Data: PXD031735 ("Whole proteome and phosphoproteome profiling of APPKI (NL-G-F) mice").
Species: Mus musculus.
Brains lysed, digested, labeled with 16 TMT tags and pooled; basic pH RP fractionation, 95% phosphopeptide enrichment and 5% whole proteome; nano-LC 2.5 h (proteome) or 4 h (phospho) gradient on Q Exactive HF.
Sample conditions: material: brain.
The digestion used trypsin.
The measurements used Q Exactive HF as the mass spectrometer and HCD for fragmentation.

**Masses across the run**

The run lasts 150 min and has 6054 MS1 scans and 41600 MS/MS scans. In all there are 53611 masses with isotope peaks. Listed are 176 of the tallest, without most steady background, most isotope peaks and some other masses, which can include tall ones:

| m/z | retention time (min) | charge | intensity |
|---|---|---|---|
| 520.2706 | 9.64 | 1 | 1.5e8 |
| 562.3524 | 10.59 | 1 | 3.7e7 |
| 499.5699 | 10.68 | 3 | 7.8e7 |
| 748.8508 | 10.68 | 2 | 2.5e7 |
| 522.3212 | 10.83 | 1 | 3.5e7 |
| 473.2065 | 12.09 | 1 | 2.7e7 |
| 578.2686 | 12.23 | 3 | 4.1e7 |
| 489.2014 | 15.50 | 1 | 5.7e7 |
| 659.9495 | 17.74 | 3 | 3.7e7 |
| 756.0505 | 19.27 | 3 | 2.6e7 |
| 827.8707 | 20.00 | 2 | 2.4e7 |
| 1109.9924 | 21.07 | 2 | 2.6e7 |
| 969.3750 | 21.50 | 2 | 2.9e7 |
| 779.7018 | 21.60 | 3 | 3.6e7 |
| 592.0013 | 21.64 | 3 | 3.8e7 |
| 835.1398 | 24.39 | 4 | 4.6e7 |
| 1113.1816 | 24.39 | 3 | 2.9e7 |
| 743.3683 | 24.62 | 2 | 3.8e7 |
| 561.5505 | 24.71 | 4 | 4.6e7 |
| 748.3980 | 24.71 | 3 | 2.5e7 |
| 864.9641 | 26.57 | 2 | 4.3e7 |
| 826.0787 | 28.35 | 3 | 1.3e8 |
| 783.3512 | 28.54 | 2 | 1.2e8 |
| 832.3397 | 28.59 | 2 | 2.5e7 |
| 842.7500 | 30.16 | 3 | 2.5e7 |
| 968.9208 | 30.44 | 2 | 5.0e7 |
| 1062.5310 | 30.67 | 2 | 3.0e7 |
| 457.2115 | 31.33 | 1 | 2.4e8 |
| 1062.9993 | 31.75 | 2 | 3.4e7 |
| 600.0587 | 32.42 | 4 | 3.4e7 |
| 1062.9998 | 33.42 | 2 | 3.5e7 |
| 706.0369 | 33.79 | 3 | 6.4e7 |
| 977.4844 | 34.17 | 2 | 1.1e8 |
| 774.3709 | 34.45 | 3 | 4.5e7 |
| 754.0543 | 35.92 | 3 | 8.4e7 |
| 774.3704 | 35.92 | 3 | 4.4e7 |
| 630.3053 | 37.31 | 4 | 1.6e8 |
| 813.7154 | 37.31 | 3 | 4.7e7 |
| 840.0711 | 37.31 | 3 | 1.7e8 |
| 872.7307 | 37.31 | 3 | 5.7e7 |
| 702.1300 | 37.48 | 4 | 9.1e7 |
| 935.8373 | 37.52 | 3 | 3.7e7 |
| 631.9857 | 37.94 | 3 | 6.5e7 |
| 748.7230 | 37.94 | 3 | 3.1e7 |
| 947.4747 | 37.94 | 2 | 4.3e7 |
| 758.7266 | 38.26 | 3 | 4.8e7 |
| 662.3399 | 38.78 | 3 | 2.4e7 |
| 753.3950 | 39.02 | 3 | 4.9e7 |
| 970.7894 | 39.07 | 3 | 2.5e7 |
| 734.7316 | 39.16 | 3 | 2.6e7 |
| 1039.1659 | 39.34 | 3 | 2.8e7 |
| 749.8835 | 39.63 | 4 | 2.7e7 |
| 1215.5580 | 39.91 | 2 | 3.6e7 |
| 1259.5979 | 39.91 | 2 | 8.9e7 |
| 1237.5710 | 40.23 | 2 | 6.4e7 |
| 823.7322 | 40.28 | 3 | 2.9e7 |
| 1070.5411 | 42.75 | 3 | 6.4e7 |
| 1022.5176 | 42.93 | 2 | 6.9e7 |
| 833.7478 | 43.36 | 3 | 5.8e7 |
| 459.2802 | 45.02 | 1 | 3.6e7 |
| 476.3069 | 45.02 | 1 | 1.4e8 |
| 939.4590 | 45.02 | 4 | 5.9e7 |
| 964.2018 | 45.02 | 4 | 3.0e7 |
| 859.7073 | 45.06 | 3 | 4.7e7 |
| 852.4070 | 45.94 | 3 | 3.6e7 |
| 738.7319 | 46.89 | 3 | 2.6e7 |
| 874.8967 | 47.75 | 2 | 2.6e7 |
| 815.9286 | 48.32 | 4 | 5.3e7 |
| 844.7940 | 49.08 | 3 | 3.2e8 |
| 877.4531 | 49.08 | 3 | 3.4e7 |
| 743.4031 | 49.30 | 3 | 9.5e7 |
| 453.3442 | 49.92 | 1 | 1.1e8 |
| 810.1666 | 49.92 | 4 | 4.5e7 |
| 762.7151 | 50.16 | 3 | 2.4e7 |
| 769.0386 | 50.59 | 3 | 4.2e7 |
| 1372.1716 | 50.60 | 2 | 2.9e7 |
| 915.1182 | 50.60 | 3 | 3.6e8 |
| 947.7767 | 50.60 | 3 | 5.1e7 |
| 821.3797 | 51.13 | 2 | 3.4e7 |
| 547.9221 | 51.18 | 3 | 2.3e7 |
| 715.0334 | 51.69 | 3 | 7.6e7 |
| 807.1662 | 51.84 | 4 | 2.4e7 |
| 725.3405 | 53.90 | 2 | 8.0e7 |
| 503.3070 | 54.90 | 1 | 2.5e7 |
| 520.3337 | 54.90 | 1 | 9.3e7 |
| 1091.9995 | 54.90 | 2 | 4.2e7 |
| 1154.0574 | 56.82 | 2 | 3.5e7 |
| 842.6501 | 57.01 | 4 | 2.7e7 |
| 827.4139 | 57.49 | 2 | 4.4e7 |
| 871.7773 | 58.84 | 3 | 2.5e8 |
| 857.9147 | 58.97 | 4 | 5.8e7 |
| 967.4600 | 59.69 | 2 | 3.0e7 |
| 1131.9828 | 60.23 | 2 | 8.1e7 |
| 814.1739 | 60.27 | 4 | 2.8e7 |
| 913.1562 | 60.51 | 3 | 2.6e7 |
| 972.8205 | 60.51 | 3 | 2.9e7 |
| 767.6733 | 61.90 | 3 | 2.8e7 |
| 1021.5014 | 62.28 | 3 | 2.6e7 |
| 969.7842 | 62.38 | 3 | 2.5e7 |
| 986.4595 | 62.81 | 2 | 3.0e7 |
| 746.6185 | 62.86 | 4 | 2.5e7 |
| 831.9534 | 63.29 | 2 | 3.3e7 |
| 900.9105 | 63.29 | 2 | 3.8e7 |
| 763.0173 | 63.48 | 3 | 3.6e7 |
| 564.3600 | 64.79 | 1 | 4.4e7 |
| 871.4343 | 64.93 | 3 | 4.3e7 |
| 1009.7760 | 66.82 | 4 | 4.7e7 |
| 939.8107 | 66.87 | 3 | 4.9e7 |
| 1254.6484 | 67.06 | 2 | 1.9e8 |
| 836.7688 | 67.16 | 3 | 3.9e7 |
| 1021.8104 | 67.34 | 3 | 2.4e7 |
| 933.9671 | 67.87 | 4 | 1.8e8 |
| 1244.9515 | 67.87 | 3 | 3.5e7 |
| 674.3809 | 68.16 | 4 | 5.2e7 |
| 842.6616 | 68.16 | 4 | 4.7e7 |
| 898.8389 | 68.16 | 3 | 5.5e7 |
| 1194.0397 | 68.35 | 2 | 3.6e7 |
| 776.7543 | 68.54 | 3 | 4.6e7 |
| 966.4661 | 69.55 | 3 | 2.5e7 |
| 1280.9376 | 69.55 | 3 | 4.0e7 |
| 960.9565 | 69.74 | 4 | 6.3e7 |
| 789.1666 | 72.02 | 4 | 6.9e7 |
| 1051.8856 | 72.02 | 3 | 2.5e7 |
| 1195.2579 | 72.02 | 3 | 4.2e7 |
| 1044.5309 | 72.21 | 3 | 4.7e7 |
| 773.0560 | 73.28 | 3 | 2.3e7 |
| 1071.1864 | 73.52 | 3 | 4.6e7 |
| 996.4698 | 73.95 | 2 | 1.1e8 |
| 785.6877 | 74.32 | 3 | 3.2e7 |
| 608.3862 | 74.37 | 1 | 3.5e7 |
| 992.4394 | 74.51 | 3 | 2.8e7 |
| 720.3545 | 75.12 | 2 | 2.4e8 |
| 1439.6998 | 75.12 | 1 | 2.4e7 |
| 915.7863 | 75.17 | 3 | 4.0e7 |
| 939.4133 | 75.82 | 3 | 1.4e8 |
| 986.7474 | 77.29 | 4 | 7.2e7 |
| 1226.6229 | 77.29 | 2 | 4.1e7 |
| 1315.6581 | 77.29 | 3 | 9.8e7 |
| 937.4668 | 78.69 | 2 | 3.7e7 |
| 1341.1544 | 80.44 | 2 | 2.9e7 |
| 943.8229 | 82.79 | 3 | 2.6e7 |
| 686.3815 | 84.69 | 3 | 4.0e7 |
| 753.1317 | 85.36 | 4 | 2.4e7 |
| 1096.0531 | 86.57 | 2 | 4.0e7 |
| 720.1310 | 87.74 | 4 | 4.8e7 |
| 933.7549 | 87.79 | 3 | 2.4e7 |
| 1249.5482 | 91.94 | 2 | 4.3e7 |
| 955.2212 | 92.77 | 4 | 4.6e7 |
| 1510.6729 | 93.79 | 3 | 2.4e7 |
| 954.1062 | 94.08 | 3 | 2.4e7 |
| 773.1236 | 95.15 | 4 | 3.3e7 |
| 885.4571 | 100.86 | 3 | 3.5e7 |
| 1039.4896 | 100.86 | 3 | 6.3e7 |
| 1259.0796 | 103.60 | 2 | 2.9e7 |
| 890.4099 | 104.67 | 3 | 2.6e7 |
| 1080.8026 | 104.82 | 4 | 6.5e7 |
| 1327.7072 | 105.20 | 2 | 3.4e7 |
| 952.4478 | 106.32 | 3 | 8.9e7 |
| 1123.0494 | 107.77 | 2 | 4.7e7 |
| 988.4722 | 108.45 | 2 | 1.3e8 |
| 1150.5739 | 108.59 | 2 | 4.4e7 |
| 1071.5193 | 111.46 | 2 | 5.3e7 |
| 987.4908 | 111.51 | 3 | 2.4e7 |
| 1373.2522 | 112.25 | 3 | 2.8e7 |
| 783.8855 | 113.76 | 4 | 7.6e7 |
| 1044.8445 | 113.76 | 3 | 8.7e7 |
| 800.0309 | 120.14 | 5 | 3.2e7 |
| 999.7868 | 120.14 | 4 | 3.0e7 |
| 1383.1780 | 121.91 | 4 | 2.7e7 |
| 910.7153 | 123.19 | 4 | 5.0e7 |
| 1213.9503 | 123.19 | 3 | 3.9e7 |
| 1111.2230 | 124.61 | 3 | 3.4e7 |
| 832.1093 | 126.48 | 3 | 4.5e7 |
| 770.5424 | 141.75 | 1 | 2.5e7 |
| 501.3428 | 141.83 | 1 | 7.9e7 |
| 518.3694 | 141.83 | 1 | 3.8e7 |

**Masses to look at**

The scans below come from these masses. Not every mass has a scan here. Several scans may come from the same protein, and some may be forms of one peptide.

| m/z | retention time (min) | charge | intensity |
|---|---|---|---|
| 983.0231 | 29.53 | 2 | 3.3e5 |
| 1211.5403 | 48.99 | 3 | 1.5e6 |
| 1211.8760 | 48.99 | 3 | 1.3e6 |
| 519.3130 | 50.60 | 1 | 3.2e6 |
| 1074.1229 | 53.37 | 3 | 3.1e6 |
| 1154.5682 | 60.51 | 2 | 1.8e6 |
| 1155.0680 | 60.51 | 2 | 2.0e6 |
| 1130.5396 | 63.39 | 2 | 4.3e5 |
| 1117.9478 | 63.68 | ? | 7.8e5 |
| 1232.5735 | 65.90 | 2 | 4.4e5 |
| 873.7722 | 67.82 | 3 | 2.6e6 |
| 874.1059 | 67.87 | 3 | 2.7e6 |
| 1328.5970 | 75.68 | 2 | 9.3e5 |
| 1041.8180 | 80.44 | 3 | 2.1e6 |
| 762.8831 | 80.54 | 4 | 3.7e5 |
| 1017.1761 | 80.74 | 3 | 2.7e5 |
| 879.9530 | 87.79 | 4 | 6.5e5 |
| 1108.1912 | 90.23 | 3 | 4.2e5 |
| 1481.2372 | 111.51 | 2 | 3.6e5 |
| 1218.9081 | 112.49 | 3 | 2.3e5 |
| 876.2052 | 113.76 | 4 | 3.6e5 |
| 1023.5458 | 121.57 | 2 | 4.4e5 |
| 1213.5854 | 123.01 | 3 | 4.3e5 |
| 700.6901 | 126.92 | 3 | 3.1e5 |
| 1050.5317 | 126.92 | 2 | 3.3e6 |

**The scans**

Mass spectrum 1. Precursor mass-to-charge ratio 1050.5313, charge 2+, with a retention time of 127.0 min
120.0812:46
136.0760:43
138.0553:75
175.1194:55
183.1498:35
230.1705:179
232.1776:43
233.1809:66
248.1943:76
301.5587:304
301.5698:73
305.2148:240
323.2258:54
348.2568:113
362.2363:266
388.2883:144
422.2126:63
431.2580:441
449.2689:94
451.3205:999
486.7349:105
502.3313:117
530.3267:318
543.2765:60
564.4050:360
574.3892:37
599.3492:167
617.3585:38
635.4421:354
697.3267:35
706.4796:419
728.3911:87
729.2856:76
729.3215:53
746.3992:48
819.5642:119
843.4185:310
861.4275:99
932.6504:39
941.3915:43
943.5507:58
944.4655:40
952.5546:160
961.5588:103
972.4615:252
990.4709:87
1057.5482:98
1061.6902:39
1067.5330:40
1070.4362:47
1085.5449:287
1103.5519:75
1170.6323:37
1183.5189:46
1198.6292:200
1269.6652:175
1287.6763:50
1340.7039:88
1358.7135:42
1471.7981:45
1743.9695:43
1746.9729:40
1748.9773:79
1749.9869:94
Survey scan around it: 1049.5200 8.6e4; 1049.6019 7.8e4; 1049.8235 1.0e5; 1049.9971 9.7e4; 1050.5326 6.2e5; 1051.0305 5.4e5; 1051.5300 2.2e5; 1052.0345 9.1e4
What it could be: {"(tmtpro)-GS(ph)VS(ph)EDELIAAIK(tmtpro)": "99%"}
From: Reticulon-1 (Rtn1, Q8K0T0)
Fragment matches:
- 451.32: y1+
- 564.41: y2+
- 635.44: y3+
- 706.48: y4+
- 819.56: y5+
- 932.65: y6+
- 1061.69: y7+
- 362.24: b1+
- 431.26: b2-H3PO4+
- 530.33: b3-H3PO4+
- 697.33: b4-H3PO4+
- 941.39: b6-H3PO4+
- 1070.44: b7-H3PO4+
- 1183.52: b8-H3PO4+
- 305.21: intact tag

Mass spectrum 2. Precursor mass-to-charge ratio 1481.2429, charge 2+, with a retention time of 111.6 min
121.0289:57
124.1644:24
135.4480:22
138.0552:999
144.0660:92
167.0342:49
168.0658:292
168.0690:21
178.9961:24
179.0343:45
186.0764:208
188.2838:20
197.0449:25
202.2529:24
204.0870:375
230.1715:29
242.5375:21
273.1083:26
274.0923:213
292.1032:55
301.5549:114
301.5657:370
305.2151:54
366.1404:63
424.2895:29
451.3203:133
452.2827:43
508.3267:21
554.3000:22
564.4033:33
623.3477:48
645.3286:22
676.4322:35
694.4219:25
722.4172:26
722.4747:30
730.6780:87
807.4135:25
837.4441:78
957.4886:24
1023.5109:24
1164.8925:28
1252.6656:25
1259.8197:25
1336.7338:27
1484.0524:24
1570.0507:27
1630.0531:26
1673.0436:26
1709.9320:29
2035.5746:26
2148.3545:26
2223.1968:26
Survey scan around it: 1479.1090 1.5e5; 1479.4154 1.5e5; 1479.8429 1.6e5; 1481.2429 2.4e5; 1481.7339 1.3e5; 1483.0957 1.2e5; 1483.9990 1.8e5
What it could be: {"(tmtpro)-FGNVDADS(ph)PVEETIQDHSALK(tmtpro) at M+1": "65%", "(tmtpro)-FGNVDADSPVEET(ph)IQDHSALK(tmtpro) at M+1": "20%"}
Localization is not certain.
From: DmX-like protein 2 (Dmxl2, Q8BPN8)
Fragment matches for the first candidate:
- 451.32: y1+
- 564.40: y2+
- 722.47: y4+
- 452.28: b1+
- 623.35: b3+
- 722.42: b4+
- 837.44: b5+
- 1023.51: b7+
- 424.29: a1+
- 694.42: a4+
- 305.22: intact tag

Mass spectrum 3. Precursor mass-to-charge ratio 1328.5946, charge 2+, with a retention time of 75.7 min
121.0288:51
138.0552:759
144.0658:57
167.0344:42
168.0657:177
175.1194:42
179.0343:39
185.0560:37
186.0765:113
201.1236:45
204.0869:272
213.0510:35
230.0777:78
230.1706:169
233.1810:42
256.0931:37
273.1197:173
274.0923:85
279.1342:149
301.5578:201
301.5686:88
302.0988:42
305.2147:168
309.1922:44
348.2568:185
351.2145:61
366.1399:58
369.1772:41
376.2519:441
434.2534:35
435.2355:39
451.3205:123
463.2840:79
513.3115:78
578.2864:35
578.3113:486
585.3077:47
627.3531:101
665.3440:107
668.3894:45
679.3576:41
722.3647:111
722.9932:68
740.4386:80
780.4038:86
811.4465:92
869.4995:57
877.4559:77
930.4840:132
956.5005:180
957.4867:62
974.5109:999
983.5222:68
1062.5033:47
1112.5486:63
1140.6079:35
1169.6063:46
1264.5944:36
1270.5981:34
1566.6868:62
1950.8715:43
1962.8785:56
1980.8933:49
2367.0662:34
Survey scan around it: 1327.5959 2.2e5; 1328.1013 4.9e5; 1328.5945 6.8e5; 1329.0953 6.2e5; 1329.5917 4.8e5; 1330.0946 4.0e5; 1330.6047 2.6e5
What it could be: {"(tmtpro)-ASDSGPSSSSSSSSS(ph)PPRTPFPY": "30%", "(tmtpro)-ASDSGPS(ph)SSSSSSSSPPRTPFPY": "10%", "(tmtpro)-ASDSGPSS(ph)SSSSSSSPPRTPFPY": "10%", "(tmtpro)-ASDSGPSSS(ph)SSSSSSPPRTPFPY": "10%"}
Localization is not certain.
From: Drebrin (Dbn1, Q9QXS6), if the peptide is right
Fragment matches for the first candidate:
- 279.13: y2+
- 780.40: y6+
- 877.46: y7+
- 974.51: y8+
- 376.25: b1+
- 463.28: b2+
- 578.31: b3+
- 665.34: b4+
- 722.36: b5+
- 956.50: y8-H2O+
- 957.49: y8-NH3+
- 1980.89: y20-H3PO4+
- 1062.50: b9-H2O+
- 348.26: a1+
- 351.21: PPR internal
- 305.21: intact tag

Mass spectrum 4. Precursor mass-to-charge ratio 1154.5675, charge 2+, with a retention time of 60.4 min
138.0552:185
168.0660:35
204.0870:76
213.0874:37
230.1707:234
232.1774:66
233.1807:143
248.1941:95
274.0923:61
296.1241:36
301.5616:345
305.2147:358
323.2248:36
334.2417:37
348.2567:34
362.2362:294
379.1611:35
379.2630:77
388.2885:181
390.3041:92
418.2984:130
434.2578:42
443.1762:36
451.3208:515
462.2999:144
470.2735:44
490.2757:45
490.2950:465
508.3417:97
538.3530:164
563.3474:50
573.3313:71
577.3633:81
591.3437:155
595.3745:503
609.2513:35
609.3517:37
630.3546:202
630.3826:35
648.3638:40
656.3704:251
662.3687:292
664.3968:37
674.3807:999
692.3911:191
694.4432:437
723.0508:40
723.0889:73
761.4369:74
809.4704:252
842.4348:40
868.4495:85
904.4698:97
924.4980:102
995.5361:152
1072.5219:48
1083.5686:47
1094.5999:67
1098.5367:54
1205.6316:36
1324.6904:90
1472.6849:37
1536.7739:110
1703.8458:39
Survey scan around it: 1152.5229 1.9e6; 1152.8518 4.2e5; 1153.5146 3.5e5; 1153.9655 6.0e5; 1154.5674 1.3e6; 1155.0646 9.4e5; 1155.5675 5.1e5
What it could be: {"(tmtpro)-GQTTPDT(ph)EVADDVGSK(tmtpro)": "60%", "(tmtpro)-GQTT(ph)PDTEVADDVGSK(tmtpro)": "40%"}
Localization is not certain.
From: Dystrophin-related protein 2 (Drp2, Q05AA6)
Fragment matches for the first candidate:
- 451.32: y1+
- 538.35: y2+
- 595.37: y3+
- 694.44: y4+
- 809.47: y5+
- 924.50: y6+
- 995.54: y7+
- 1094.60: y8+
- 362.24: b1+
- 490.30: b2+
- 591.34: b3+
- 692.39: b4+
- 904.47: b6+
- 577.36: y3-H2O+
- 1205.63: y9-H2O+
- 573.33: b3-H2O+
- 674.38: b4-H2O+
- 334.24: a1+
- 462.30: a2+
- 563.35: a3+
- 664.40: a4+
- 213.09: PD internal
- 305.21: intact tag

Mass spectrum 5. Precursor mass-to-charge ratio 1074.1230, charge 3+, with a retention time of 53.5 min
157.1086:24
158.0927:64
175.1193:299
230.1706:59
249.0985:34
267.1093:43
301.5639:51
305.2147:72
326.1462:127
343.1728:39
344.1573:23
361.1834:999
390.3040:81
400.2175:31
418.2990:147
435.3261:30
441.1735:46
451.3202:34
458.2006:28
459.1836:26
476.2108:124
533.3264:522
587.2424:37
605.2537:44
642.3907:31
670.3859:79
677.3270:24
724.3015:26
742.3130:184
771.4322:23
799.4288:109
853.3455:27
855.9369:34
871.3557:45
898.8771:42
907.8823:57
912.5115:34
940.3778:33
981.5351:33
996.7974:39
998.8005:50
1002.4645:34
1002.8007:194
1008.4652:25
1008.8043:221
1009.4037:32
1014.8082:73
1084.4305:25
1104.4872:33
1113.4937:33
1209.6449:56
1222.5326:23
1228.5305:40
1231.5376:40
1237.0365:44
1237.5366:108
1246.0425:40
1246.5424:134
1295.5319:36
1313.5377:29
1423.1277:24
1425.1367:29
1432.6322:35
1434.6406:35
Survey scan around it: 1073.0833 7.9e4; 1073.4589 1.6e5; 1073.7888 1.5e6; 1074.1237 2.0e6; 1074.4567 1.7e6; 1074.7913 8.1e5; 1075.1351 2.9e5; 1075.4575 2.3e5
What it could be: {"(tmtpro)-LDHELS(ph)LDRESEAGTGSS(ph)EHEDGER at M+1": "85%", "(tmtpro)-LDHELS(ph)LDRESEAGTGS(ph)SEHEDGER at M+1": "10%"}
Localization is not certain.
From: DmX-like protein 2 (Dmxl2, Q8BPN8)
Fragment matches for the first candidate:
- 175.12: y1+
- 361.18: y3+
- 476.21: y4+
- 605.25: y5+
- 742.31: y6+
- 871.36: y7+
- 418.30: b1+
- 533.33: b2+
- 670.39: b3+
- 799.43: b4+
- 400.22: b4++
- 912.51: b5+
- 157.11: y1-H2O+
- 158.09: y1-NH3+
- 343.17: y3-H2O+
- 344.16: y3-NH3+
- 458.20: y4-H2O+
- 459.18: y4-NH3+
- 587.24: y5-H2O+
- 724.30: y6-H2O+
- 853.35: y7-H2O+
- 940.38: y8-H3PO4+
- 1084.43: y10-H3PO4+
- 1313.54: y13-H3PO4+
- 907.88: y17-H3PO4++
- 981.54: b6-H3PO4+
- 1209.64: b8-H3PO4+
- 855.94: b12-H3PO4++
- 390.30: a1+
- 642.39: a3+
- 771.43: a4+
- 249.10: HE-H2O internal
- 267.11: HE internal
- 305.21: intact tag

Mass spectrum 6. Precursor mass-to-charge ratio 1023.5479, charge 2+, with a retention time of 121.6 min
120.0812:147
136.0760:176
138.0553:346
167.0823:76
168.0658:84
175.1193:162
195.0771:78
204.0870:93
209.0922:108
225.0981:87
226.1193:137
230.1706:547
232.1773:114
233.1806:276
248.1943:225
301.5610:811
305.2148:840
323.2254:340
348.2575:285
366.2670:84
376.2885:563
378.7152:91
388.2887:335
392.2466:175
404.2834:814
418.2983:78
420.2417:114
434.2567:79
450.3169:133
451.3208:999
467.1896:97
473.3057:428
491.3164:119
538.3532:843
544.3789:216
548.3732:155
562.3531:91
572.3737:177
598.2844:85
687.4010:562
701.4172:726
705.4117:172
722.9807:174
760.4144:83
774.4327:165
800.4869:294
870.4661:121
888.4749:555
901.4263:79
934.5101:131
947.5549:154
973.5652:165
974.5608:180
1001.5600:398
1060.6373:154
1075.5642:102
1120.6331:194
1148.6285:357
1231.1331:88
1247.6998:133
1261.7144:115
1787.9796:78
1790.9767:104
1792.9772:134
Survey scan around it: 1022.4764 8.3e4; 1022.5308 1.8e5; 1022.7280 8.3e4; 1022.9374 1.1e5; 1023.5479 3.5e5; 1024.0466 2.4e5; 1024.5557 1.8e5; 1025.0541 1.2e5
What it could be: {"(tmtpro)-VS(ph)VDSNLFVYSK(tmtpro)": "85%", "(tmtpro)-VSVDS(ph)NLFVYSK(tmtpro)": "10%"}
Localization is not certain.
From: DmX-like protein 2 (Dmxl2, Q8BPN8)
Fragment matches for the first candidate:
- 451.32: y1+
- 538.35: y2+
- 701.42: y3+
- 800.49: y4+
- 947.55: y5+
- 1060.64: y6+
- 1261.71: y8+
- 404.28: b1+
- 473.31: b2-H3PO4+
- 572.37: b3-H3PO4+
- 687.40: b4-H3PO4+
- 774.43: b5-H3PO4+
- 888.47: b6-H3PO4+
- 1001.56: b7-H3PO4+
- 1148.63: b8-H3PO4+
- 1247.70: b9-H3PO4+
- 376.29: a1+
- 974.56: prec-H3PO4++
- 120.08: imm. F
- 136.08: imm. Y
- 305.21: intact tag

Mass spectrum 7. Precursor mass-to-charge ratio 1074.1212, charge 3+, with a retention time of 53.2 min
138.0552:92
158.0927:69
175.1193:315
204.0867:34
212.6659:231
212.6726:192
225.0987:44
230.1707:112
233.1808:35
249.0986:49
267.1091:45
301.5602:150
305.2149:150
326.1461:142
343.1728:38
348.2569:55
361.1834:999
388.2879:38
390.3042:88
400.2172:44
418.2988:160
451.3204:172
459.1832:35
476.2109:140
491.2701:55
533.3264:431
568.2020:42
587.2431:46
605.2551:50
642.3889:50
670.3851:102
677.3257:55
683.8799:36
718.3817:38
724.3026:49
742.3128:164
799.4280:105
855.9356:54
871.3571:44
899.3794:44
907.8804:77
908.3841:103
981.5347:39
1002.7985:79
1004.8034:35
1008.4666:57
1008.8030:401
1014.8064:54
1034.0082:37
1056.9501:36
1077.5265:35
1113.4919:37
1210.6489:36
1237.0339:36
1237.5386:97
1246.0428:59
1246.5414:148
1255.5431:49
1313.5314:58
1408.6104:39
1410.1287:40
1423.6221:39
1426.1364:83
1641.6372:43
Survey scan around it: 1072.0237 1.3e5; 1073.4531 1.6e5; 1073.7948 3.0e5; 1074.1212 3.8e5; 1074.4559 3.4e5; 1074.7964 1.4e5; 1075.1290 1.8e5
What it could be: {"(tmtpro)-LDHELS(ph)LDRESEAGTGSS(ph)EHEDGER at M+1": "40%", "(tmtpro)-LDHELS(ph)LDRESEAGTGS(ph)SEHEDGER at M+1": "30%", "(tmtpro)-LDHELS(ph)LDRESEAGT(ph)GSSEHEDGER at M+1": "30%"}
Localization is not certain.
From: DmX-like protein 2 (Dmxl2, Q8BPN8)
Fragment matches for the first candidate:
- 175.12: y1+
- 361.18: y3+
- 476.21: y4+
- 605.26: y5+
- 742.31: y6+
- 871.36: y7+
- 418.30: b1+
- 533.33: b2+
- 670.39: b3+
- 799.43: b4+
- 400.22: b4++
- 158.09: y1-NH3+
- 343.17: y3-H2O+
- 459.18: y4-NH3+
- 587.24: y5-H2O+
- 724.30: y6-H2O+
- 1313.53: y13-H3PO4+
- 907.88: y17-H3PO4++
- 981.53: b6-H3PO4+
- 491.27: b6-H3PO4++
- 855.94: b12-H3PO4++
- 390.30: a1+
- 642.39: a3+
- 249.10: HE-H2O internal
- 267.11: HE internal
- 305.21: intact tag
- 908.38: y17-H3PO4++ isotope

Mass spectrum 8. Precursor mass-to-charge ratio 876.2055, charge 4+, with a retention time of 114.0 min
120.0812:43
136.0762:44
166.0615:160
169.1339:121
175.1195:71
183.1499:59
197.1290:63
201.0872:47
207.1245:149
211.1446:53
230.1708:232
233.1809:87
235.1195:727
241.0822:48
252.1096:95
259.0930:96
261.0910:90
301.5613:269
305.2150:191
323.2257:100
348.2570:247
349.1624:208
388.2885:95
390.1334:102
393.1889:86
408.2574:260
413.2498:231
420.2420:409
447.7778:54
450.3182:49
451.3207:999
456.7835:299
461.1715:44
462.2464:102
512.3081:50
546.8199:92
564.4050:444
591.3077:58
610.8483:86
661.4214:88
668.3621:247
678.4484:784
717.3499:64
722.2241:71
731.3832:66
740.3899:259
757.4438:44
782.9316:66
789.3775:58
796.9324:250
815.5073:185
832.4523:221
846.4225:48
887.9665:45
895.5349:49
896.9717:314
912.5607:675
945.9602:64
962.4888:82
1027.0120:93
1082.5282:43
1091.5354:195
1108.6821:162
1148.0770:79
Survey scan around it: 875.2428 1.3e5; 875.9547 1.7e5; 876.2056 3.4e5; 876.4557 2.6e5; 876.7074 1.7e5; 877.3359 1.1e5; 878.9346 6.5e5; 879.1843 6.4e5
What it could be: {"(tmtpro)-DGNK(tmtpro)S(ph)QDSGIAEMEELPVPHNIK(tmtpro) at M+1": "99%"}
From: Phytanoyl-CoA hydroxylase-interacting protein-like (Phyhipl, Q8BGT8)
Fragment matches:
- 451.32: y1+
- 564.41: y2+
- 678.45: y3+
- 815.51: y4+
- 408.26: y4++
- 912.56: y5+
- 456.78: y5++
- 1108.68: y7+
- 420.24: b1+
- 591.31: b3+
- 512.31: b4++
- 717.35: b7++
- 789.38: b9++
- 945.96: b12++
- 661.42: y3-NH3+
- 895.53: y5-NH3+
- 546.82: b5-H3PO4++
- 610.85: b6-H3PO4++
- 668.36: b7-H3PO4++
- 740.39: b9-H3PO4++
- 796.93: b10-H3PO4++
- 832.45: b11-H3PO4++
- 896.97: b12-H3PO4++
- 962.49: b13-H3PO4++
- 1027.01: b14-H3PO4++
- 1091.54: b15-H3PO4++
- 1148.08: b16-H3PO4++
- 169.13: PV-CO internal
- 183.15: LP-CO internal
- 197.13: PV internal
- 201.09: AE internal
- 207.12: PH-CO internal
- 211.14: LP internal
- 235.12: PH internal
- 241.08: EE-H2O internal
- 252.11: HN internal
- 259.09: EE internal
- 261.09: EM internal
- 349.16: PHN internal
- 390.13: EME internal
- 461.17: AEME internal
- 462.25: PHNI internal
- 305.22: intact tag

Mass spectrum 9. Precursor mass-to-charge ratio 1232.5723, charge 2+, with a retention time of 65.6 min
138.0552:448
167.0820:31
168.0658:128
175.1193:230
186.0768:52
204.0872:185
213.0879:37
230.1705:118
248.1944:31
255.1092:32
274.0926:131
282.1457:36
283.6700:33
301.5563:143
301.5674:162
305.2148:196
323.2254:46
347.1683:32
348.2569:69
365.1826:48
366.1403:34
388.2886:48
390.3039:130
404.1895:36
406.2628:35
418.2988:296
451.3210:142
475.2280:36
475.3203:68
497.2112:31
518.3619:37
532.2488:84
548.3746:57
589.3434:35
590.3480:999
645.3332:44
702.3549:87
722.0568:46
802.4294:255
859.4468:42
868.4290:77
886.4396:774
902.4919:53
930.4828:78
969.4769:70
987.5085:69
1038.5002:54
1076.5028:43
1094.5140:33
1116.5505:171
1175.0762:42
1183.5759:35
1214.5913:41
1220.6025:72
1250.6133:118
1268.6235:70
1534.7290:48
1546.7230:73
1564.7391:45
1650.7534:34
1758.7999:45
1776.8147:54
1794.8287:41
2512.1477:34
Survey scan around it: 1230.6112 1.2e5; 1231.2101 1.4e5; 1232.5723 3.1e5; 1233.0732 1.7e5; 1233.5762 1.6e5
What it could be: {"(tmtpro)-LGDPDGAGEPPST(ph)PSGLGAGGDR": "95%"}
From: Dystrophia myotonica WD repeat-containing protein (Dmwd, Q08274)
Fragment matches:
- 175.12: y1+
- 347.17: y3+
- 404.19: y4+
- 475.23: y5+
- 532.25: y6+
- 645.33: y7+
- 702.35: y8+
- 886.44: y10+
- 418.30: b1+
- 475.32: b2+
- 590.35: b3+
- 802.43: b5+
- 859.45: b6+
- 930.48: b7+
- 987.51: b8+
- 1116.55: b9+
- 868.43: y10-H2O+
- 1250.61: y14-H3PO4+
- 1564.74: y18-H3PO4+
- 1776.81: y20-H3PO4+
- 390.30: a1+
- 902.49: a7+
- 1183.58: prec-H3PO4++
- 213.09: DP internal
- 282.15: PPS internal
- 305.21: intact tag

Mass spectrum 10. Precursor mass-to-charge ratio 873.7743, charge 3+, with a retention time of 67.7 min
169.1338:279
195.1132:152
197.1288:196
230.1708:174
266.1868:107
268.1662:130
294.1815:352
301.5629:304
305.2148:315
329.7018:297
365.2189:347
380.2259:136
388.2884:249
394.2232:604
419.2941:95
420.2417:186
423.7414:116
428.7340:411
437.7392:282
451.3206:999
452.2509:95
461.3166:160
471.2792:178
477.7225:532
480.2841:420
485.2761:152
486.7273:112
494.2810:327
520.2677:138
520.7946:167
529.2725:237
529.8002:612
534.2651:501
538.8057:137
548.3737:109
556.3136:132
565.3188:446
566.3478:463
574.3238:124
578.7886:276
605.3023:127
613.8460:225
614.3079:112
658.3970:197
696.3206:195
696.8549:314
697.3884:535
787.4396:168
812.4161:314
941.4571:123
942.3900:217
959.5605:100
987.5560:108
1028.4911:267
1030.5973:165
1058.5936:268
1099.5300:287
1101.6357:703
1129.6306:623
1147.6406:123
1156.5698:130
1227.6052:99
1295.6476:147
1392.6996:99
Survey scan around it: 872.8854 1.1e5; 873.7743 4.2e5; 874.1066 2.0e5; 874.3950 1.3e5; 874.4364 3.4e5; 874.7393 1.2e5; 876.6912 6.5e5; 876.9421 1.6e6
What it could be: {"(tmtpro)-RQS(ph)ESIAAPPVASEDMDK(tmtpro)": "99%"}
From: DmX-like protein 2 (Dmxl2, Q8BPN8)
Fragment matches:
- 451.32: y1+
- 566.35: y2+
- 697.39: y3+
- 812.42: y4+
- 941.46: y5+
- 1028.49: y6+
- 1099.53: y7+
- 1295.65: y9+
- 1392.70: y10+
- 696.85: y10++
- 461.32: b1+
- 486.73: b5++
- 1156.57: b7+
- 578.79: b7++
- 1227.61: b8+
- 614.31: b8++
- 658.40: b3-H3PO4+
- 329.70: b3-H3PO4++
- 787.44: b4-H3PO4+
- 394.22: b4-H3PO4++
- 437.74: b5-H3PO4++
- 477.72: b5-H2O++
- 987.56: b6-H3PO4+
- 494.28: b6-H3PO4++
- 534.27: b6-H2O++
- 1058.59: b7-H3PO4+
- 529.80: b7-H3PO4++
- 1129.63: b8-H3PO4+
- 565.32: b8-H3PO4++
- 605.30: b8-H2O++
- 613.85: b9-H3PO4++
- 169.13: PV-CO internal
- 195.11: PP internal
- 197.13: PV internal
- 268.17: PVA internal
- 294.18: PPV internal
- 365.22: APPV internal
- 452.25: PPVAS internal
- 305.21: intact tag

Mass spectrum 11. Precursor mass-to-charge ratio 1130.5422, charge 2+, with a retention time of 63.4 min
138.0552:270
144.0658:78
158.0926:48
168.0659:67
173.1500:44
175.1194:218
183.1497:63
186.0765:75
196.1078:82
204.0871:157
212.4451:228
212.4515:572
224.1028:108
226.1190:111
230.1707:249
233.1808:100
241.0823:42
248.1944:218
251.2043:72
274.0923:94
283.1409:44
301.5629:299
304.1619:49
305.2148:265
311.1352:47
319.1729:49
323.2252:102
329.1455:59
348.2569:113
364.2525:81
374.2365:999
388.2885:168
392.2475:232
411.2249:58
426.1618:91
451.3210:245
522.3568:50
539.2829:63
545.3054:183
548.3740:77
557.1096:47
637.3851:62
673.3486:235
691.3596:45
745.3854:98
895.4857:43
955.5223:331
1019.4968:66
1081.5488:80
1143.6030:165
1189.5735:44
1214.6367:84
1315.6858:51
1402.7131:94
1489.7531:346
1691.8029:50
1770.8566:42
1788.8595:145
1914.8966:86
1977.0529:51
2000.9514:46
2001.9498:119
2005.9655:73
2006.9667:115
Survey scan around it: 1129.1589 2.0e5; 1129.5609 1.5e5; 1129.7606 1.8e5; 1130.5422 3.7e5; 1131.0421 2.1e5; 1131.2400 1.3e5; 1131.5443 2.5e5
What it could be: {"(tmtpro)-S(ph)PSDSSTASTPIAEQIER": "95%"}
From: Drebrin (Dbn1, Q9QXS6)
Fragment matches:
- 175.12: y1+
- 304.16: y2+
- 545.31: y4+
- 745.39: y6+
- 955.52: y8+
- 1143.60: y10+
- 1214.64: y11+
- 1315.69: y12+
- 1402.71: y13+
- 1489.75: y14+
- 1691.80: y16+
- 1788.86: y17+
- 158.09: y1-NH3+
- 1770.86: y17-H2O+
- 673.35: b4-H3PO4+
- 1019.50: b8-H3PO4+
- 1081.55: prec-H3PO4++
- 311.14: AEQ-H2O internal
- 329.15: AEQ internal
- 411.22: PIAE internal
- 539.28: PIAEQ internal
- 305.21: intact tag

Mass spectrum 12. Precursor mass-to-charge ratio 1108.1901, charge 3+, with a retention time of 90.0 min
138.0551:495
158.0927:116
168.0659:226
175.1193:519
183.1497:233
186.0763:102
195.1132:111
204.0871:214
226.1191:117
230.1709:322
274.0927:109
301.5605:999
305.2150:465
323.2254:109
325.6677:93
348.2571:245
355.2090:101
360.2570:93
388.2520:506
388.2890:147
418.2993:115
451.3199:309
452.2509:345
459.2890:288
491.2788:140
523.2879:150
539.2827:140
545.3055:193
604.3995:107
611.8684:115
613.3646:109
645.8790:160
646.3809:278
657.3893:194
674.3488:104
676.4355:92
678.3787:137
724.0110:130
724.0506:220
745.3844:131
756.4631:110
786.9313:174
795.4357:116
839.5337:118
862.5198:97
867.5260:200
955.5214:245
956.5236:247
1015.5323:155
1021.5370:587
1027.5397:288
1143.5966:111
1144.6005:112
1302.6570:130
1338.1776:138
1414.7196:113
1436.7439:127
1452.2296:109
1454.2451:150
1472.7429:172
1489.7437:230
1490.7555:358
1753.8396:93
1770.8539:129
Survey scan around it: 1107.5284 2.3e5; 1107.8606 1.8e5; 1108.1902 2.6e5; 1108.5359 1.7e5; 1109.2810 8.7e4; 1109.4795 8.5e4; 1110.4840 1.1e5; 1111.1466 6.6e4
What it could be: {"(tmtpro)-M(ox)APT(ph)PIPTRS(ph)PSDSSTASTPIAEQIER at M+2": "35%", "(tmtpro)-M(ox)APT(ph)PIPTRSPS(ph)DSSTASTPIAEQIER at M+2": "25%", "(tmtpro)-M(ox)APTPIPTRS(ph)PS(ph)DSSTASTPIAEQIER at M+2": "10%", "(tmtpro)-M(ox)APT(ph)PIPT(ph)RSPSDSSTASTPIAEQIER at M+2": "5%"}
Localization is not certain.
From: Drebrin (Dbn1, Q9QXS6), if the peptide is right
Fragment matches for the first candidate:
- 175.12: y1+
- 545.31: y4+
- 674.35: y5+
- 745.38: y6+
- 955.52: y8+
- 1143.60: y10+
- 1489.74: y14+
- 452.25: b1+
- 523.29: b2+
- 158.09: y1-NH3+
- 1770.85: y17-H2O+
- 459.29: b2-CH4SO+
- 305.22: intact tag
- 956.52: y8+ isotope
- 1144.60: y10+ isotope
- 1490.76: y14+ isotope

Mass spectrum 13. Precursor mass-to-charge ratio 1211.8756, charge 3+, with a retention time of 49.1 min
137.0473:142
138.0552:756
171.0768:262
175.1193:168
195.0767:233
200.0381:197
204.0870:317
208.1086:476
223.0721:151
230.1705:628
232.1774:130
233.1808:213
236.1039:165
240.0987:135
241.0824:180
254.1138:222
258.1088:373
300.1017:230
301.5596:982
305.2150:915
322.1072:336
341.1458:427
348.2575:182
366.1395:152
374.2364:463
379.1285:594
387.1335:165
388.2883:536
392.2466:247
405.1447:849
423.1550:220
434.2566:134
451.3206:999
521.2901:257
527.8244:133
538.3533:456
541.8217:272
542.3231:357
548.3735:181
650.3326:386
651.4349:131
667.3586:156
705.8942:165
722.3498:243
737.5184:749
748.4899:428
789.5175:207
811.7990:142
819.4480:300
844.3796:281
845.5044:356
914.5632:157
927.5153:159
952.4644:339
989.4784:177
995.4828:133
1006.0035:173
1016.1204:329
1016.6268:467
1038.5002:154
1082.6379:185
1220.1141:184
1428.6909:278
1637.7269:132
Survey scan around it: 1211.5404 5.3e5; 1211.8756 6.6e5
What it could be: {"(tmtpro)-SEEK(tmtpro)PETVEEEDRAAEATEDQETS(ph)M(ox)S at M+2": "65%", "(tmtpro)-SEEK(tmtpro)PETVEEEDRAAEATEDQET(ph)SM(ox)S at M+2": "15%"}
Localization is not certain.
From: Caytaxin (Atcay, Q8BHE3)
Fragment matches for the first candidate:
- 392.25: b1+
- 521.29: b2+
- 650.33: b3+
- 1082.64: b4+
- 541.82: b4++
- 819.45: b9++
- 1006.00: b12++
- 322.11: y3-H3PO4+
- 423.16: y4-H3PO4+
- 305.22: intact tag
- 542.32: b4++ isotope

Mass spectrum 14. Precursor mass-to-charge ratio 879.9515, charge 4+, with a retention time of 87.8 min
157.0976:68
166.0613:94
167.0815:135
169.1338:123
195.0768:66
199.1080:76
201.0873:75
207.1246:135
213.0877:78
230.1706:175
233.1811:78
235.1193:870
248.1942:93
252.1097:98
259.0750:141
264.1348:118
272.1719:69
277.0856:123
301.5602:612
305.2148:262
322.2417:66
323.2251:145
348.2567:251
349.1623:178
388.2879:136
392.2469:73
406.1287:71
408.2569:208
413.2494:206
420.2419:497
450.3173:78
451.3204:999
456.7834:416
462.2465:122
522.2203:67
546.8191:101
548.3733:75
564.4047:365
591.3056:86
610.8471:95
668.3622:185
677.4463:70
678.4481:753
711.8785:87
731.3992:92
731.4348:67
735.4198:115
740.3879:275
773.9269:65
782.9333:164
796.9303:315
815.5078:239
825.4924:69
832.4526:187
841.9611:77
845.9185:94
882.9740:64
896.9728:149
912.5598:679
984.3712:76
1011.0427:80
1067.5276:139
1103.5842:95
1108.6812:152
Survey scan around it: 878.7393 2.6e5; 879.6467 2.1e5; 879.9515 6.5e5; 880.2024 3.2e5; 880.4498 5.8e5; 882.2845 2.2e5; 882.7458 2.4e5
What it could be: {"(tmtpro)-DGNK(tmtpro)S(ph)QDSGIAEM(ox)EELPVPHNIK(tmtpro)": "99%"}
From: Phytanoyl-CoA hydroxylase-interacting protein-like (Phyhipl, Q8BGT8)
Fragment matches:
- 451.32: y1+
- 564.40: y2+
- 678.45: y3+
- 815.51: y4+
- 408.26: y4++
- 912.56: y5+
- 456.78: y5++
- 1108.68: y7+
- 420.24: b1+
- 591.31: b3+
- 845.92: b10++
- 546.82: b5-H3PO4++
- 610.85: b6-H3PO4++
- 668.36: b7-H3PO4++
- 711.88: b8-H3PO4++
- 740.39: b9-H3PO4++
- 796.93: b10-H3PO4++
- 832.45: b11-H3PO4++
- 896.97: b12-H3PO4++
- 392.25: a1+
- 201.09: AE internal
- 207.12: PH-CO internal
- 235.12: PH internal
- 252.11: HN internal
- 259.08: EM(ox)-H2O internal
- 277.09: EM(ox) internal
- 349.16: PHN internal
- 406.13: EM(ox)E internal
- 462.25: PHNI internal
- 305.21: intact tag

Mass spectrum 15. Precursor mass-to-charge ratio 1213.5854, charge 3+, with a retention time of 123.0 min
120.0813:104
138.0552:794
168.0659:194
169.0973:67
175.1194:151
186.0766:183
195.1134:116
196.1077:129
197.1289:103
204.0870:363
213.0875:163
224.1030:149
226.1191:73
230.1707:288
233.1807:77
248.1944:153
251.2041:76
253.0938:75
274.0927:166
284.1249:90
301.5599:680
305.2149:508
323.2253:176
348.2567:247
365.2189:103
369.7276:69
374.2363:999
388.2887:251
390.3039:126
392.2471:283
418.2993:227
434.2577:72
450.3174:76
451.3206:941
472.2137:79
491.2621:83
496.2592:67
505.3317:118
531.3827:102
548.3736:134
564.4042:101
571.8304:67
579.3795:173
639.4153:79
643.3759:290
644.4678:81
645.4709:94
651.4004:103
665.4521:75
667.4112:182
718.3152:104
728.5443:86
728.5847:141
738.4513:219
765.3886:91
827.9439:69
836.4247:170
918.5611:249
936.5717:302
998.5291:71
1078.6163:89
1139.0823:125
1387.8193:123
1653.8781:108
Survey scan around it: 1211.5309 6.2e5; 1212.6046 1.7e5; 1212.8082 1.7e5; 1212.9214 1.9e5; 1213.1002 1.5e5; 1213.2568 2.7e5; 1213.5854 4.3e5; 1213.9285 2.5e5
What it could be: {"(tmtpro)-S(ph)PPVAMETASTGMAAVPDALDHS(ph)PSSTLK(tmtpro) at M+2": "80%"}
From: Reticulon-1 (Rtn1, Q8K0T0), if the peptide is right
Fragment matches:
- 451.32: y1+
- 564.40: y2+
- 665.45: y3+
- 936.57: y6+
- 472.21: b1+
- 765.39: b4+
- 836.42: b5+
- 918.56: y6-H2O+
- 571.83: y8-H3PO4++
- 1653.88: y13-H3PO4+
- 667.41: b4-H3PO4+
- 738.45: b5-H3PO4+
- 998.53: b7-H3PO4+
- 284.12: PDA internal
- 365.22: PPVA internal
- 496.26: PPVAM internal
- 305.21: intact tag

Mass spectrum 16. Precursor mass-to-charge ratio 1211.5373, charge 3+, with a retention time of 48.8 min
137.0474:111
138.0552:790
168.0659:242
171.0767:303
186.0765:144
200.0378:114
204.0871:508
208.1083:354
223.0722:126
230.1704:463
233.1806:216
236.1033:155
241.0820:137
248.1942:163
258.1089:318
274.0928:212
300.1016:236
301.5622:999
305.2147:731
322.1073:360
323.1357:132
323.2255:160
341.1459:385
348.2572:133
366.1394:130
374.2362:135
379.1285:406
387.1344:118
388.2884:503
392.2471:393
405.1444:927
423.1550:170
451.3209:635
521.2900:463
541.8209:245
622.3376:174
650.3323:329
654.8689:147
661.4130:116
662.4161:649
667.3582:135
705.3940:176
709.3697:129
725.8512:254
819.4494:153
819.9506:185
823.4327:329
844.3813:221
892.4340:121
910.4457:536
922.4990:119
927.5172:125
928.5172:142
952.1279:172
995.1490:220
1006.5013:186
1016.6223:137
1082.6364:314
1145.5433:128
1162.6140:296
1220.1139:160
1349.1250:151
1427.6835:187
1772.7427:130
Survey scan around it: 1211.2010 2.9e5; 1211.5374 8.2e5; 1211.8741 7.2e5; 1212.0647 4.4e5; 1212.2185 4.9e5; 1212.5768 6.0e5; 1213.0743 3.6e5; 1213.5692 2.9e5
What it could be: {"(tmtpro)-SEEK(tmtpro)PETVEEEDRAAEATEDQETS(ph)M(ox)S at M+1": "80%", "(tmtpro)-SEEK(tmtpro)PETVEEEDRAAEATEDQET(ph)SM(ox)S at M+1": "10%"}
Localization is not certain.
From: Caytaxin (Atcay, Q8BHE3)
Fragment matches for the first candidate:
- 392.25: b1+
- 521.29: b2+
- 650.33: b3+
- 1082.64: b4+
- 541.82: b4++
- 654.87: b6++
- 705.39: b7++
- 819.45: b9++
- 1427.68: b20++
- 322.11: y3-H3PO4+
- 423.16: y4-H3PO4+
- 622.34: a3+
- 305.21: intact tag
- 819.95: b9++ isotope

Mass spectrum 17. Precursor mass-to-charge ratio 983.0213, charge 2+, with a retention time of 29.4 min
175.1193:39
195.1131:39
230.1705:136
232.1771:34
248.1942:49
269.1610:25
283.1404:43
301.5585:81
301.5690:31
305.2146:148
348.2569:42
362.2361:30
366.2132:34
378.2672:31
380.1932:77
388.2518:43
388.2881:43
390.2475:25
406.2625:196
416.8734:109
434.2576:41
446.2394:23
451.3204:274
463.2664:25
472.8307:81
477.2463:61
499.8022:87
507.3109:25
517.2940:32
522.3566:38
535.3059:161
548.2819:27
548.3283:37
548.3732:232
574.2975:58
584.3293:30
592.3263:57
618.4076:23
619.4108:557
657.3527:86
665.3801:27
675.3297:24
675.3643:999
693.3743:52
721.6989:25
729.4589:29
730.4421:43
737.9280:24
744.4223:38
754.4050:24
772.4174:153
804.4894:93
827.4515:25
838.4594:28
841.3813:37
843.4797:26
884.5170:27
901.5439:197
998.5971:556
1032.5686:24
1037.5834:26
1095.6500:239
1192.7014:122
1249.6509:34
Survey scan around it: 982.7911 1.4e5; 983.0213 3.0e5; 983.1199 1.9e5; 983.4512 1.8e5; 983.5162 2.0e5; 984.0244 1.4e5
What it could be: {"(tmtpro)-TEGT(ph)PPPPGQPAK(tmtpro)": "99%"}
From: HECT domain E3 ubiquitin protein ligase 4 (Hectd4, E9Q2E4)
Fragment matches:
- 451.32: y1+
- 522.36: y2+
- 619.41: y3+
- 804.49: y5+
- 901.54: y6+
- 998.60: y7+
- 499.80: y7++
- 1095.65: y8+
- 548.33: y8++
- 1192.70: y9+
- 406.26: b1+
- 535.31: b2+
- 592.33: b3+
- 729.46: y4-H2O+
- 730.44: y4-NH3+
- 884.52: y6-NH3+
- 517.29: b2-H2O+
- 675.36: b4-H3PO4+
- 772.42: b5-H3PO4+
- 378.27: a1+
- 507.31: a2+
- 195.11: PP internal
- 283.14: PGQ internal
- 380.19: PPGQ internal
- 446.24: PPPPG internal
- 477.25: PPPGQ internal
- 548.28: PPGQPA internal
- 574.30: PPPPGQ internal
- 305.21: intact tag

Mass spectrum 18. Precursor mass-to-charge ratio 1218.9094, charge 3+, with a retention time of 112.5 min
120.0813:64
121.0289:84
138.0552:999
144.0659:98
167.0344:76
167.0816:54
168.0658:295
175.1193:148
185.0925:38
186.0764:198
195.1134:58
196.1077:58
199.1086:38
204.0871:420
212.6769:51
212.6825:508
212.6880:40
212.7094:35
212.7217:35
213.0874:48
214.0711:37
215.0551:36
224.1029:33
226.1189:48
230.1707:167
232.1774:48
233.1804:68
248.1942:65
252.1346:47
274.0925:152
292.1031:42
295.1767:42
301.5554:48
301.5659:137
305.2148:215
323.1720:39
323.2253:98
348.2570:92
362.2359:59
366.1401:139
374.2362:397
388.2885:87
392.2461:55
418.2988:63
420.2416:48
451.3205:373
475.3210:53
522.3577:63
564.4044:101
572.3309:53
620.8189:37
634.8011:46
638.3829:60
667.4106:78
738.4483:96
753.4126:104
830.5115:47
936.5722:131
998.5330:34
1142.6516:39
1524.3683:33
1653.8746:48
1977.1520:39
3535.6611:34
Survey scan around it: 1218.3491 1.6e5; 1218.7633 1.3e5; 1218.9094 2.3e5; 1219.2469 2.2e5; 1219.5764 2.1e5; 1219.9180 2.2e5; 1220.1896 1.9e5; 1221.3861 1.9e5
What it could be: {"(tmtpro)-S(ph)PPVAMETASTGM(ox)AAVPDALDHS(ph)PSSTLK(tmtpro) at M+2": "80%", "(tmtpro)-S(ph)PPVAM(ox)ETASTGMAAVPDALDHS(ph)PSSTLK(tmtpro) at M+2": "5%"}
Localization is not certain.
From: Reticulon-1 (Rtn1, Q8K0T0)
Fragment matches for the first candidate:
- 451.32: y1+
- 564.40: y2+
- 936.57: y6+
- 620.82: y8++
- 1142.65: y8-H3PO4+
- 1653.87: y13-H3PO4+
- 667.41: b4-H3PO4+
- 738.45: b5-H3PO4+
- 998.53: b7-H3PO4+
- 305.21: intact tag

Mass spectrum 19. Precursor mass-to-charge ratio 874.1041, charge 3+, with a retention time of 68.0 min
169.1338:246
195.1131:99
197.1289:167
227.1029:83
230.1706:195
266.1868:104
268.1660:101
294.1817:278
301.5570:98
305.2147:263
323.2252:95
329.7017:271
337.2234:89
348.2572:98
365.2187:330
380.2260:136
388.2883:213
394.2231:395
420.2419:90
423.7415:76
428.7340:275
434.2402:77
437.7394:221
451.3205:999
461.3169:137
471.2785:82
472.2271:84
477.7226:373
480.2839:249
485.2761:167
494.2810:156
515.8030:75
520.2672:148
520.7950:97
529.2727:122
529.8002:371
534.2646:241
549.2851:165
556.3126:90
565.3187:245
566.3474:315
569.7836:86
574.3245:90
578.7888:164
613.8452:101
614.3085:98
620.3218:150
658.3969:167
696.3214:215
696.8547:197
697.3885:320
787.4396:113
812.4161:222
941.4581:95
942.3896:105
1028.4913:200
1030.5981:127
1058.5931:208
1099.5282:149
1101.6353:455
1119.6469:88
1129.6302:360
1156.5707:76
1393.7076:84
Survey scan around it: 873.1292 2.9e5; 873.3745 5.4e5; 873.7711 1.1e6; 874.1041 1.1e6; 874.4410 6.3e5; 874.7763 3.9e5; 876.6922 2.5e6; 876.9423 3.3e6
What it could be: {"(tmtpro)-RQS(ph)ESIAAPPVASEDMDK(tmtpro) at M+1": "99%"}
From: DmX-like protein 2 (Dmxl2, Q8BPN8)
Fragment matches:
- 451.32: y1+
- 566.35: y2+
- 697.39: y3+
- 812.42: y4+
- 941.46: y5+
- 1028.49: y6+
- 1099.53: y7+
- 696.85: y10++
- 461.32: b1+
- 1156.57: b7+
- 578.79: b7++
- 614.31: b8++
- 658.40: b3-H3PO4+
- 329.70: b3-H3PO4++
- 787.44: b4-H3PO4+
- 394.22: b4-H3PO4++
- 437.74: b5-H3PO4++
- 477.72: b5-H2O++
- 494.28: b6-H3PO4++
- 534.26: b6-H2O++
- 1058.59: b7-H3PO4+
- 529.80: b7-H3PO4++
- 569.78: b7-H2O++
- 1129.63: b8-H3PO4+
- 565.32: b8-H3PO4++
- 613.85: b9-H3PO4++
- 169.13: PV-CO internal
- 195.11: PP internal
- 197.13: PV internal
- 268.17: PVA internal
- 294.18: PPV internal
- 365.22: APPV internal
- 305.21: intact tag

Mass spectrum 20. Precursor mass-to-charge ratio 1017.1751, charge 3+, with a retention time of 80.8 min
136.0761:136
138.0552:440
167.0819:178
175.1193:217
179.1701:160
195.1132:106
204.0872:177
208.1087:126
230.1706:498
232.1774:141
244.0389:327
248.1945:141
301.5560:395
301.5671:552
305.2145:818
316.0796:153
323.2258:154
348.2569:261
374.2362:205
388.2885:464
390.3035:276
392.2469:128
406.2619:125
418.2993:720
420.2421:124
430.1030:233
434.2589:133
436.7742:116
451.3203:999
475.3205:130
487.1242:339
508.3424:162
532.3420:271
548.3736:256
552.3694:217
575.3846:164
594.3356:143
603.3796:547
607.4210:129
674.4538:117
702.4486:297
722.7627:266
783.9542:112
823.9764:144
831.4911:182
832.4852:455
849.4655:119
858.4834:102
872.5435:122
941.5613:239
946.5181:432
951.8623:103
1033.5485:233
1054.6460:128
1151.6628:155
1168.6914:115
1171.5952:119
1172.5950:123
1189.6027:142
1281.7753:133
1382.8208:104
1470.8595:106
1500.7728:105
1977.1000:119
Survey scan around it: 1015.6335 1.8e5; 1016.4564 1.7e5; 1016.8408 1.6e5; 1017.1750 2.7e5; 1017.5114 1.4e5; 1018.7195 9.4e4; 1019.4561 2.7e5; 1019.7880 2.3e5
What it could be: {"(tmtpro)-LGGAVEDSSS(ph)PPSTLNLS(ph)GAHRK(tmtpro) at M+1": "90%", "(tmtpro)-LGGAVEDSS(ph)SPPSTLNLS(ph)GAHRK(tmtpro) at M+1": "10%"}
Localization is not certain.
From: Caytaxin (Atcay, Q8BHE3)
Fragment matches for the first candidate:
- 451.32: y1+
- 607.42: y2+
- 872.54: y5+
- 436.77: y5++
- 418.30: b1+
- 475.32: b2+
- 532.34: b3+
- 603.38: b4+
- 702.45: b5+
- 831.49: b6+
- 946.52: b7+
- 1033.55: b8+
- 941.56: y6-H3PO4+
- 1054.65: y7-H3PO4+
- 1168.69: y8-H3PO4+
- 1281.78: y9-H3PO4+
- 1382.82: y10-H3PO4+
- 783.95: y12-H3PO4++
- 832.49: y13-H3PO4++
- 1189.60: b10-H3PO4+
- 390.30: a1+
- 575.38: a4+
- 674.45: a5+
- 305.21: intact tag

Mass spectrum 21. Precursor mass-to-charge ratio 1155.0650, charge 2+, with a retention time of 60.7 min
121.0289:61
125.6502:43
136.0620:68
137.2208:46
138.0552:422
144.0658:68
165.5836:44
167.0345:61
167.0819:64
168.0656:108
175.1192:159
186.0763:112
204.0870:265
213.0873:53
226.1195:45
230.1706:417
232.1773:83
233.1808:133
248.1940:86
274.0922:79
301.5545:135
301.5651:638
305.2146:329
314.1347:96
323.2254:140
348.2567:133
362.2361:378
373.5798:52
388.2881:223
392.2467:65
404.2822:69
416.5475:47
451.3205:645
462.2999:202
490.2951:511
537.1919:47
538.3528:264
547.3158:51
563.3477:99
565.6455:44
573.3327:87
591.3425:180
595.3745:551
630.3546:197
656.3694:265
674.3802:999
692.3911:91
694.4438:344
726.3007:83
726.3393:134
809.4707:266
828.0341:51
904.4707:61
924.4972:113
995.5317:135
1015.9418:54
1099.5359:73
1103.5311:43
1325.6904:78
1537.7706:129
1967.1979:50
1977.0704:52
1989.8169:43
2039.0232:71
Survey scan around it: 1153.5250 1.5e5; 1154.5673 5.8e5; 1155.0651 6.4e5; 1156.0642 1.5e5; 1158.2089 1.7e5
What it could be: {"(tmtpro)-GQTTPDT(ph)EVADDVGSK(tmtpro) at M+1": "98%"}
From: Dystrophin-related protein 2 (Drp2, Q05AA6)
Fragment matches:
- 451.32: y1+
- 538.35: y2+
- 595.37: y3+
- 694.44: y4+
- 809.47: y5+
- 924.50: y6+
- 995.53: y7+
- 362.24: b1+
- 490.30: b2+
- 591.34: b3+
- 692.39: b4+
- 904.47: b6+
- 573.33: b3-H2O+
- 674.38: b4-H2O+
- 462.30: a2+
- 563.35: a3+
- 213.09: PD internal
- 314.13: TPD internal
- 305.21: intact tag

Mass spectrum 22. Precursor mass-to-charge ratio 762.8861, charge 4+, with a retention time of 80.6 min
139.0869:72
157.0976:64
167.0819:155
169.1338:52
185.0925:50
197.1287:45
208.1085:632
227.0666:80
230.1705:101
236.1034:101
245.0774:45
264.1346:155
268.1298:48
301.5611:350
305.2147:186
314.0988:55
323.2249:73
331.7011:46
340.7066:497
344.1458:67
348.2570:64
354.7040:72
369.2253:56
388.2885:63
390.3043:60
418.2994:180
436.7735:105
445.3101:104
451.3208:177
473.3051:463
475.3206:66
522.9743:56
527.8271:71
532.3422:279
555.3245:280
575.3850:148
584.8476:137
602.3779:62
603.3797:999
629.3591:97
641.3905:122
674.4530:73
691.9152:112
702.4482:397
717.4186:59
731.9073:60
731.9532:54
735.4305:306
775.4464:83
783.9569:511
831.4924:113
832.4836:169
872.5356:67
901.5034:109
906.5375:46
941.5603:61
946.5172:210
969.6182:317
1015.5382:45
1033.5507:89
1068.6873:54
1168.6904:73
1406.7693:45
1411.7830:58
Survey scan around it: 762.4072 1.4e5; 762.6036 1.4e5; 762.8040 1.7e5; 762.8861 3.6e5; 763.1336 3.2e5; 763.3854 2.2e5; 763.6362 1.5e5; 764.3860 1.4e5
What it could be: {"(tmtpro)-LGGAVEDSSS(ph)PPSTLNLS(ph)GAHRK(tmtpro)": "90%", "(tmtpro)-LGGAVEDSS(ph)SPPSTLNLS(ph)GAHRK(tmtpro)": "5%"}
Localization is not certain.
From: Caytaxin (Atcay, Q8BHE3)
Fragment matches for the first candidate:
- 451.32: y1+
- 872.54: y5+
- 436.77: y5++
- 418.30: b1+
- 475.32: b2+
- 532.34: b3+
- 603.38: b4+
- 702.45: b5+
- 831.49: b6+
- 946.52: b7+
- 1033.55: b8+
- 941.56: y6-H3PO4+
- 527.83: y7-H3PO4++
- 1168.69: y8-H3PO4+
- 584.85: y8-H3PO4++
- 641.39: y9-H3PO4++
- 691.92: y10-H3PO4++
- 735.43: y11-H3PO4++
- 783.96: y12-H3PO4++
- 832.48: y13-H3PO4++
- 1015.54: b8-H2O+
- 390.30: a1+
- 575.39: a4+
- 674.45: a5+
- 157.10: PS-CO internal
- 167.08: PS-H2O internal
- 185.09: PS internal
- 227.07: ED-H2O internal
- 245.08: ED internal
- 344.15: VED internal
- 305.21: intact tag

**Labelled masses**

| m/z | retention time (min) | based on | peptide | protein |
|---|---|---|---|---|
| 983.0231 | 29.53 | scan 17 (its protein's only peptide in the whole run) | (tmtpro)-TEGT(ph)PPPPGQPAK(tmtpro) | Hectd4 (rests on one peptide) |
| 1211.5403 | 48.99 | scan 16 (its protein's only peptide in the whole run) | (tmtpro)-SEEK(tmtpro)PETVEEEDRAAEATEDQETS(ph)M(ox)S at M+1 (site uncertain) | Atcay (rests on one peptide) |
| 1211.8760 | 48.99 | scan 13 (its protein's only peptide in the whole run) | (tmtpro)-SEEK(tmtpro)PETVEEEDRAAEATEDQETS(ph)M(ox)S at M+2 (site uncertain) | Atcay (rests on one peptide) |
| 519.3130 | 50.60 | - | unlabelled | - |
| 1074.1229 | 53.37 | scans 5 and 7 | (tmtpro)-LDHELS(ph)LDRESEAGTGSS(ph)EHEDGER at M+1 (site uncertain) | Dmxl2 |
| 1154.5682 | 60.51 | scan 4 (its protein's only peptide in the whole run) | (tmtpro)-GQTTPDT(ph)EVADDVGSK(tmtpro) (site uncertain) | Drp2 (rests on one peptide) |
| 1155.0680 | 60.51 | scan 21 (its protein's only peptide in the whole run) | (tmtpro)-GQTTPDT(ph)EVADDVGSK(tmtpro) at M+1 | Drp2 (rests on one peptide) |
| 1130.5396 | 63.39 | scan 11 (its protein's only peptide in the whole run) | (tmtpro)-S(ph)PSDSSTASTPIAEQIER | Dbn1 (rests on one peptide) |
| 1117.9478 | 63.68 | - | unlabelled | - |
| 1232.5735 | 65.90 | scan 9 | (tmtpro)-LGDPDGAGEPPST(ph)PSGLGAGGDR | Dmwd |
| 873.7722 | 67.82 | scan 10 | (tmtpro)-RQS(ph)ESIAAPPVASEDMDK(tmtpro) | Dmxl2 |
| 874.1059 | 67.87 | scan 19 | (tmtpro)-RQS(ph)ESIAAPPVASEDMDK(tmtpro) at M+1 | Dmxl2 |
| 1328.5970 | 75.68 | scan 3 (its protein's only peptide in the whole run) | (tmtpro)-ASDSGPSSSSSSSSS(ph)PPRTPFPY (only a guess) | Dbn1, if the peptide is right (rests on one peptide) |
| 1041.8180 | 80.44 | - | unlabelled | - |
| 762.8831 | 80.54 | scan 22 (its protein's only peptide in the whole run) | (tmtpro)-LGGAVEDSSS(ph)PPSTLNLS(ph)GAHRK(tmtpro) (site uncertain) | Atcay (rests on one peptide) |
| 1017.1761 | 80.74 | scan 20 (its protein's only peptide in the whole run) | (tmtpro)-LGGAVEDSSS(ph)PPSTLNLS(ph)GAHRK(tmtpro) at M+1 (site uncertain) | Atcay (rests on one peptide) |
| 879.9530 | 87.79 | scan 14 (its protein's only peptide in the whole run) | (tmtpro)-DGNK(tmtpro)S(ph)QDSGIAEM(ox)EELPVPHNIK(tmtpro) | Phyhipl (rests on one peptide) |
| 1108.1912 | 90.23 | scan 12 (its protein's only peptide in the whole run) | (tmtpro)-M(ox)APT(ph)PIPTRS(ph)PSDSSTASTPIAEQIER at M+2 (only a guess) | Dbn1, if the peptide is right (rests on one peptide) |
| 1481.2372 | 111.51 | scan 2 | (tmtpro)-FGNVDADS(ph)PVEETIQDHSALK(tmtpro) at M+1 (site uncertain) | Dmxl2 |
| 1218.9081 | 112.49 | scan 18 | (tmtpro)-S(ph)PPVAMETASTGM(ox)AAVPDALDHS(ph)PSSTLK(tmtpro) at M+2 (site uncertain) | Rtn1 |
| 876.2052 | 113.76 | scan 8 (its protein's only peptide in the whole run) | (tmtpro)-DGNK(tmtpro)S(ph)QDSGIAEMEELPVPHNIK(tmtpro) at M+1 | Phyhipl (rests on one peptide) |
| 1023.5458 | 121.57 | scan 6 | (tmtpro)-VS(ph)VDSNLFVYSK(tmtpro) (site uncertain) | Dmxl2 |
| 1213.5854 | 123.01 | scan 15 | (tmtpro)-S(ph)PPVAMETASTGMAAVPDALDHS(ph)PSSTLK(tmtpro) at M+2 (uncertain) | Rtn1, if the peptide is right |
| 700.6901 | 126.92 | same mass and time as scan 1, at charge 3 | (tmtpro)-GS(ph)VS(ph)EDELIAAIK(tmtpro) | Rtn1 |
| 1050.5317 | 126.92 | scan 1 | (tmtpro)-GS(ph)VS(ph)EDELIAAIK(tmtpro) | Rtn1 |

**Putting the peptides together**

- Scans 1 and 18: 2 peptides of Reticulon-1 (Rtn1, Q8K0T0). These scans cover residues 70-98 and 349-361 of its 780 residues. Scan 15 may belong here too.
- Scans 2, 5, 6, 7, 10 and 19: 4 peptides of DmX-like protein 2 (Dmxl2, Q8BPN8). These scans cover residues 446-470, 1140-1151, 1281-1301 and 2392-2409 of its 3032 residues.
- Scans 13, 16, 20 and 22: 2 peptides of Caytaxin (Atcay, Q8BHE3). These scans cover residues 37-59 and 347-372 of its 372 residues.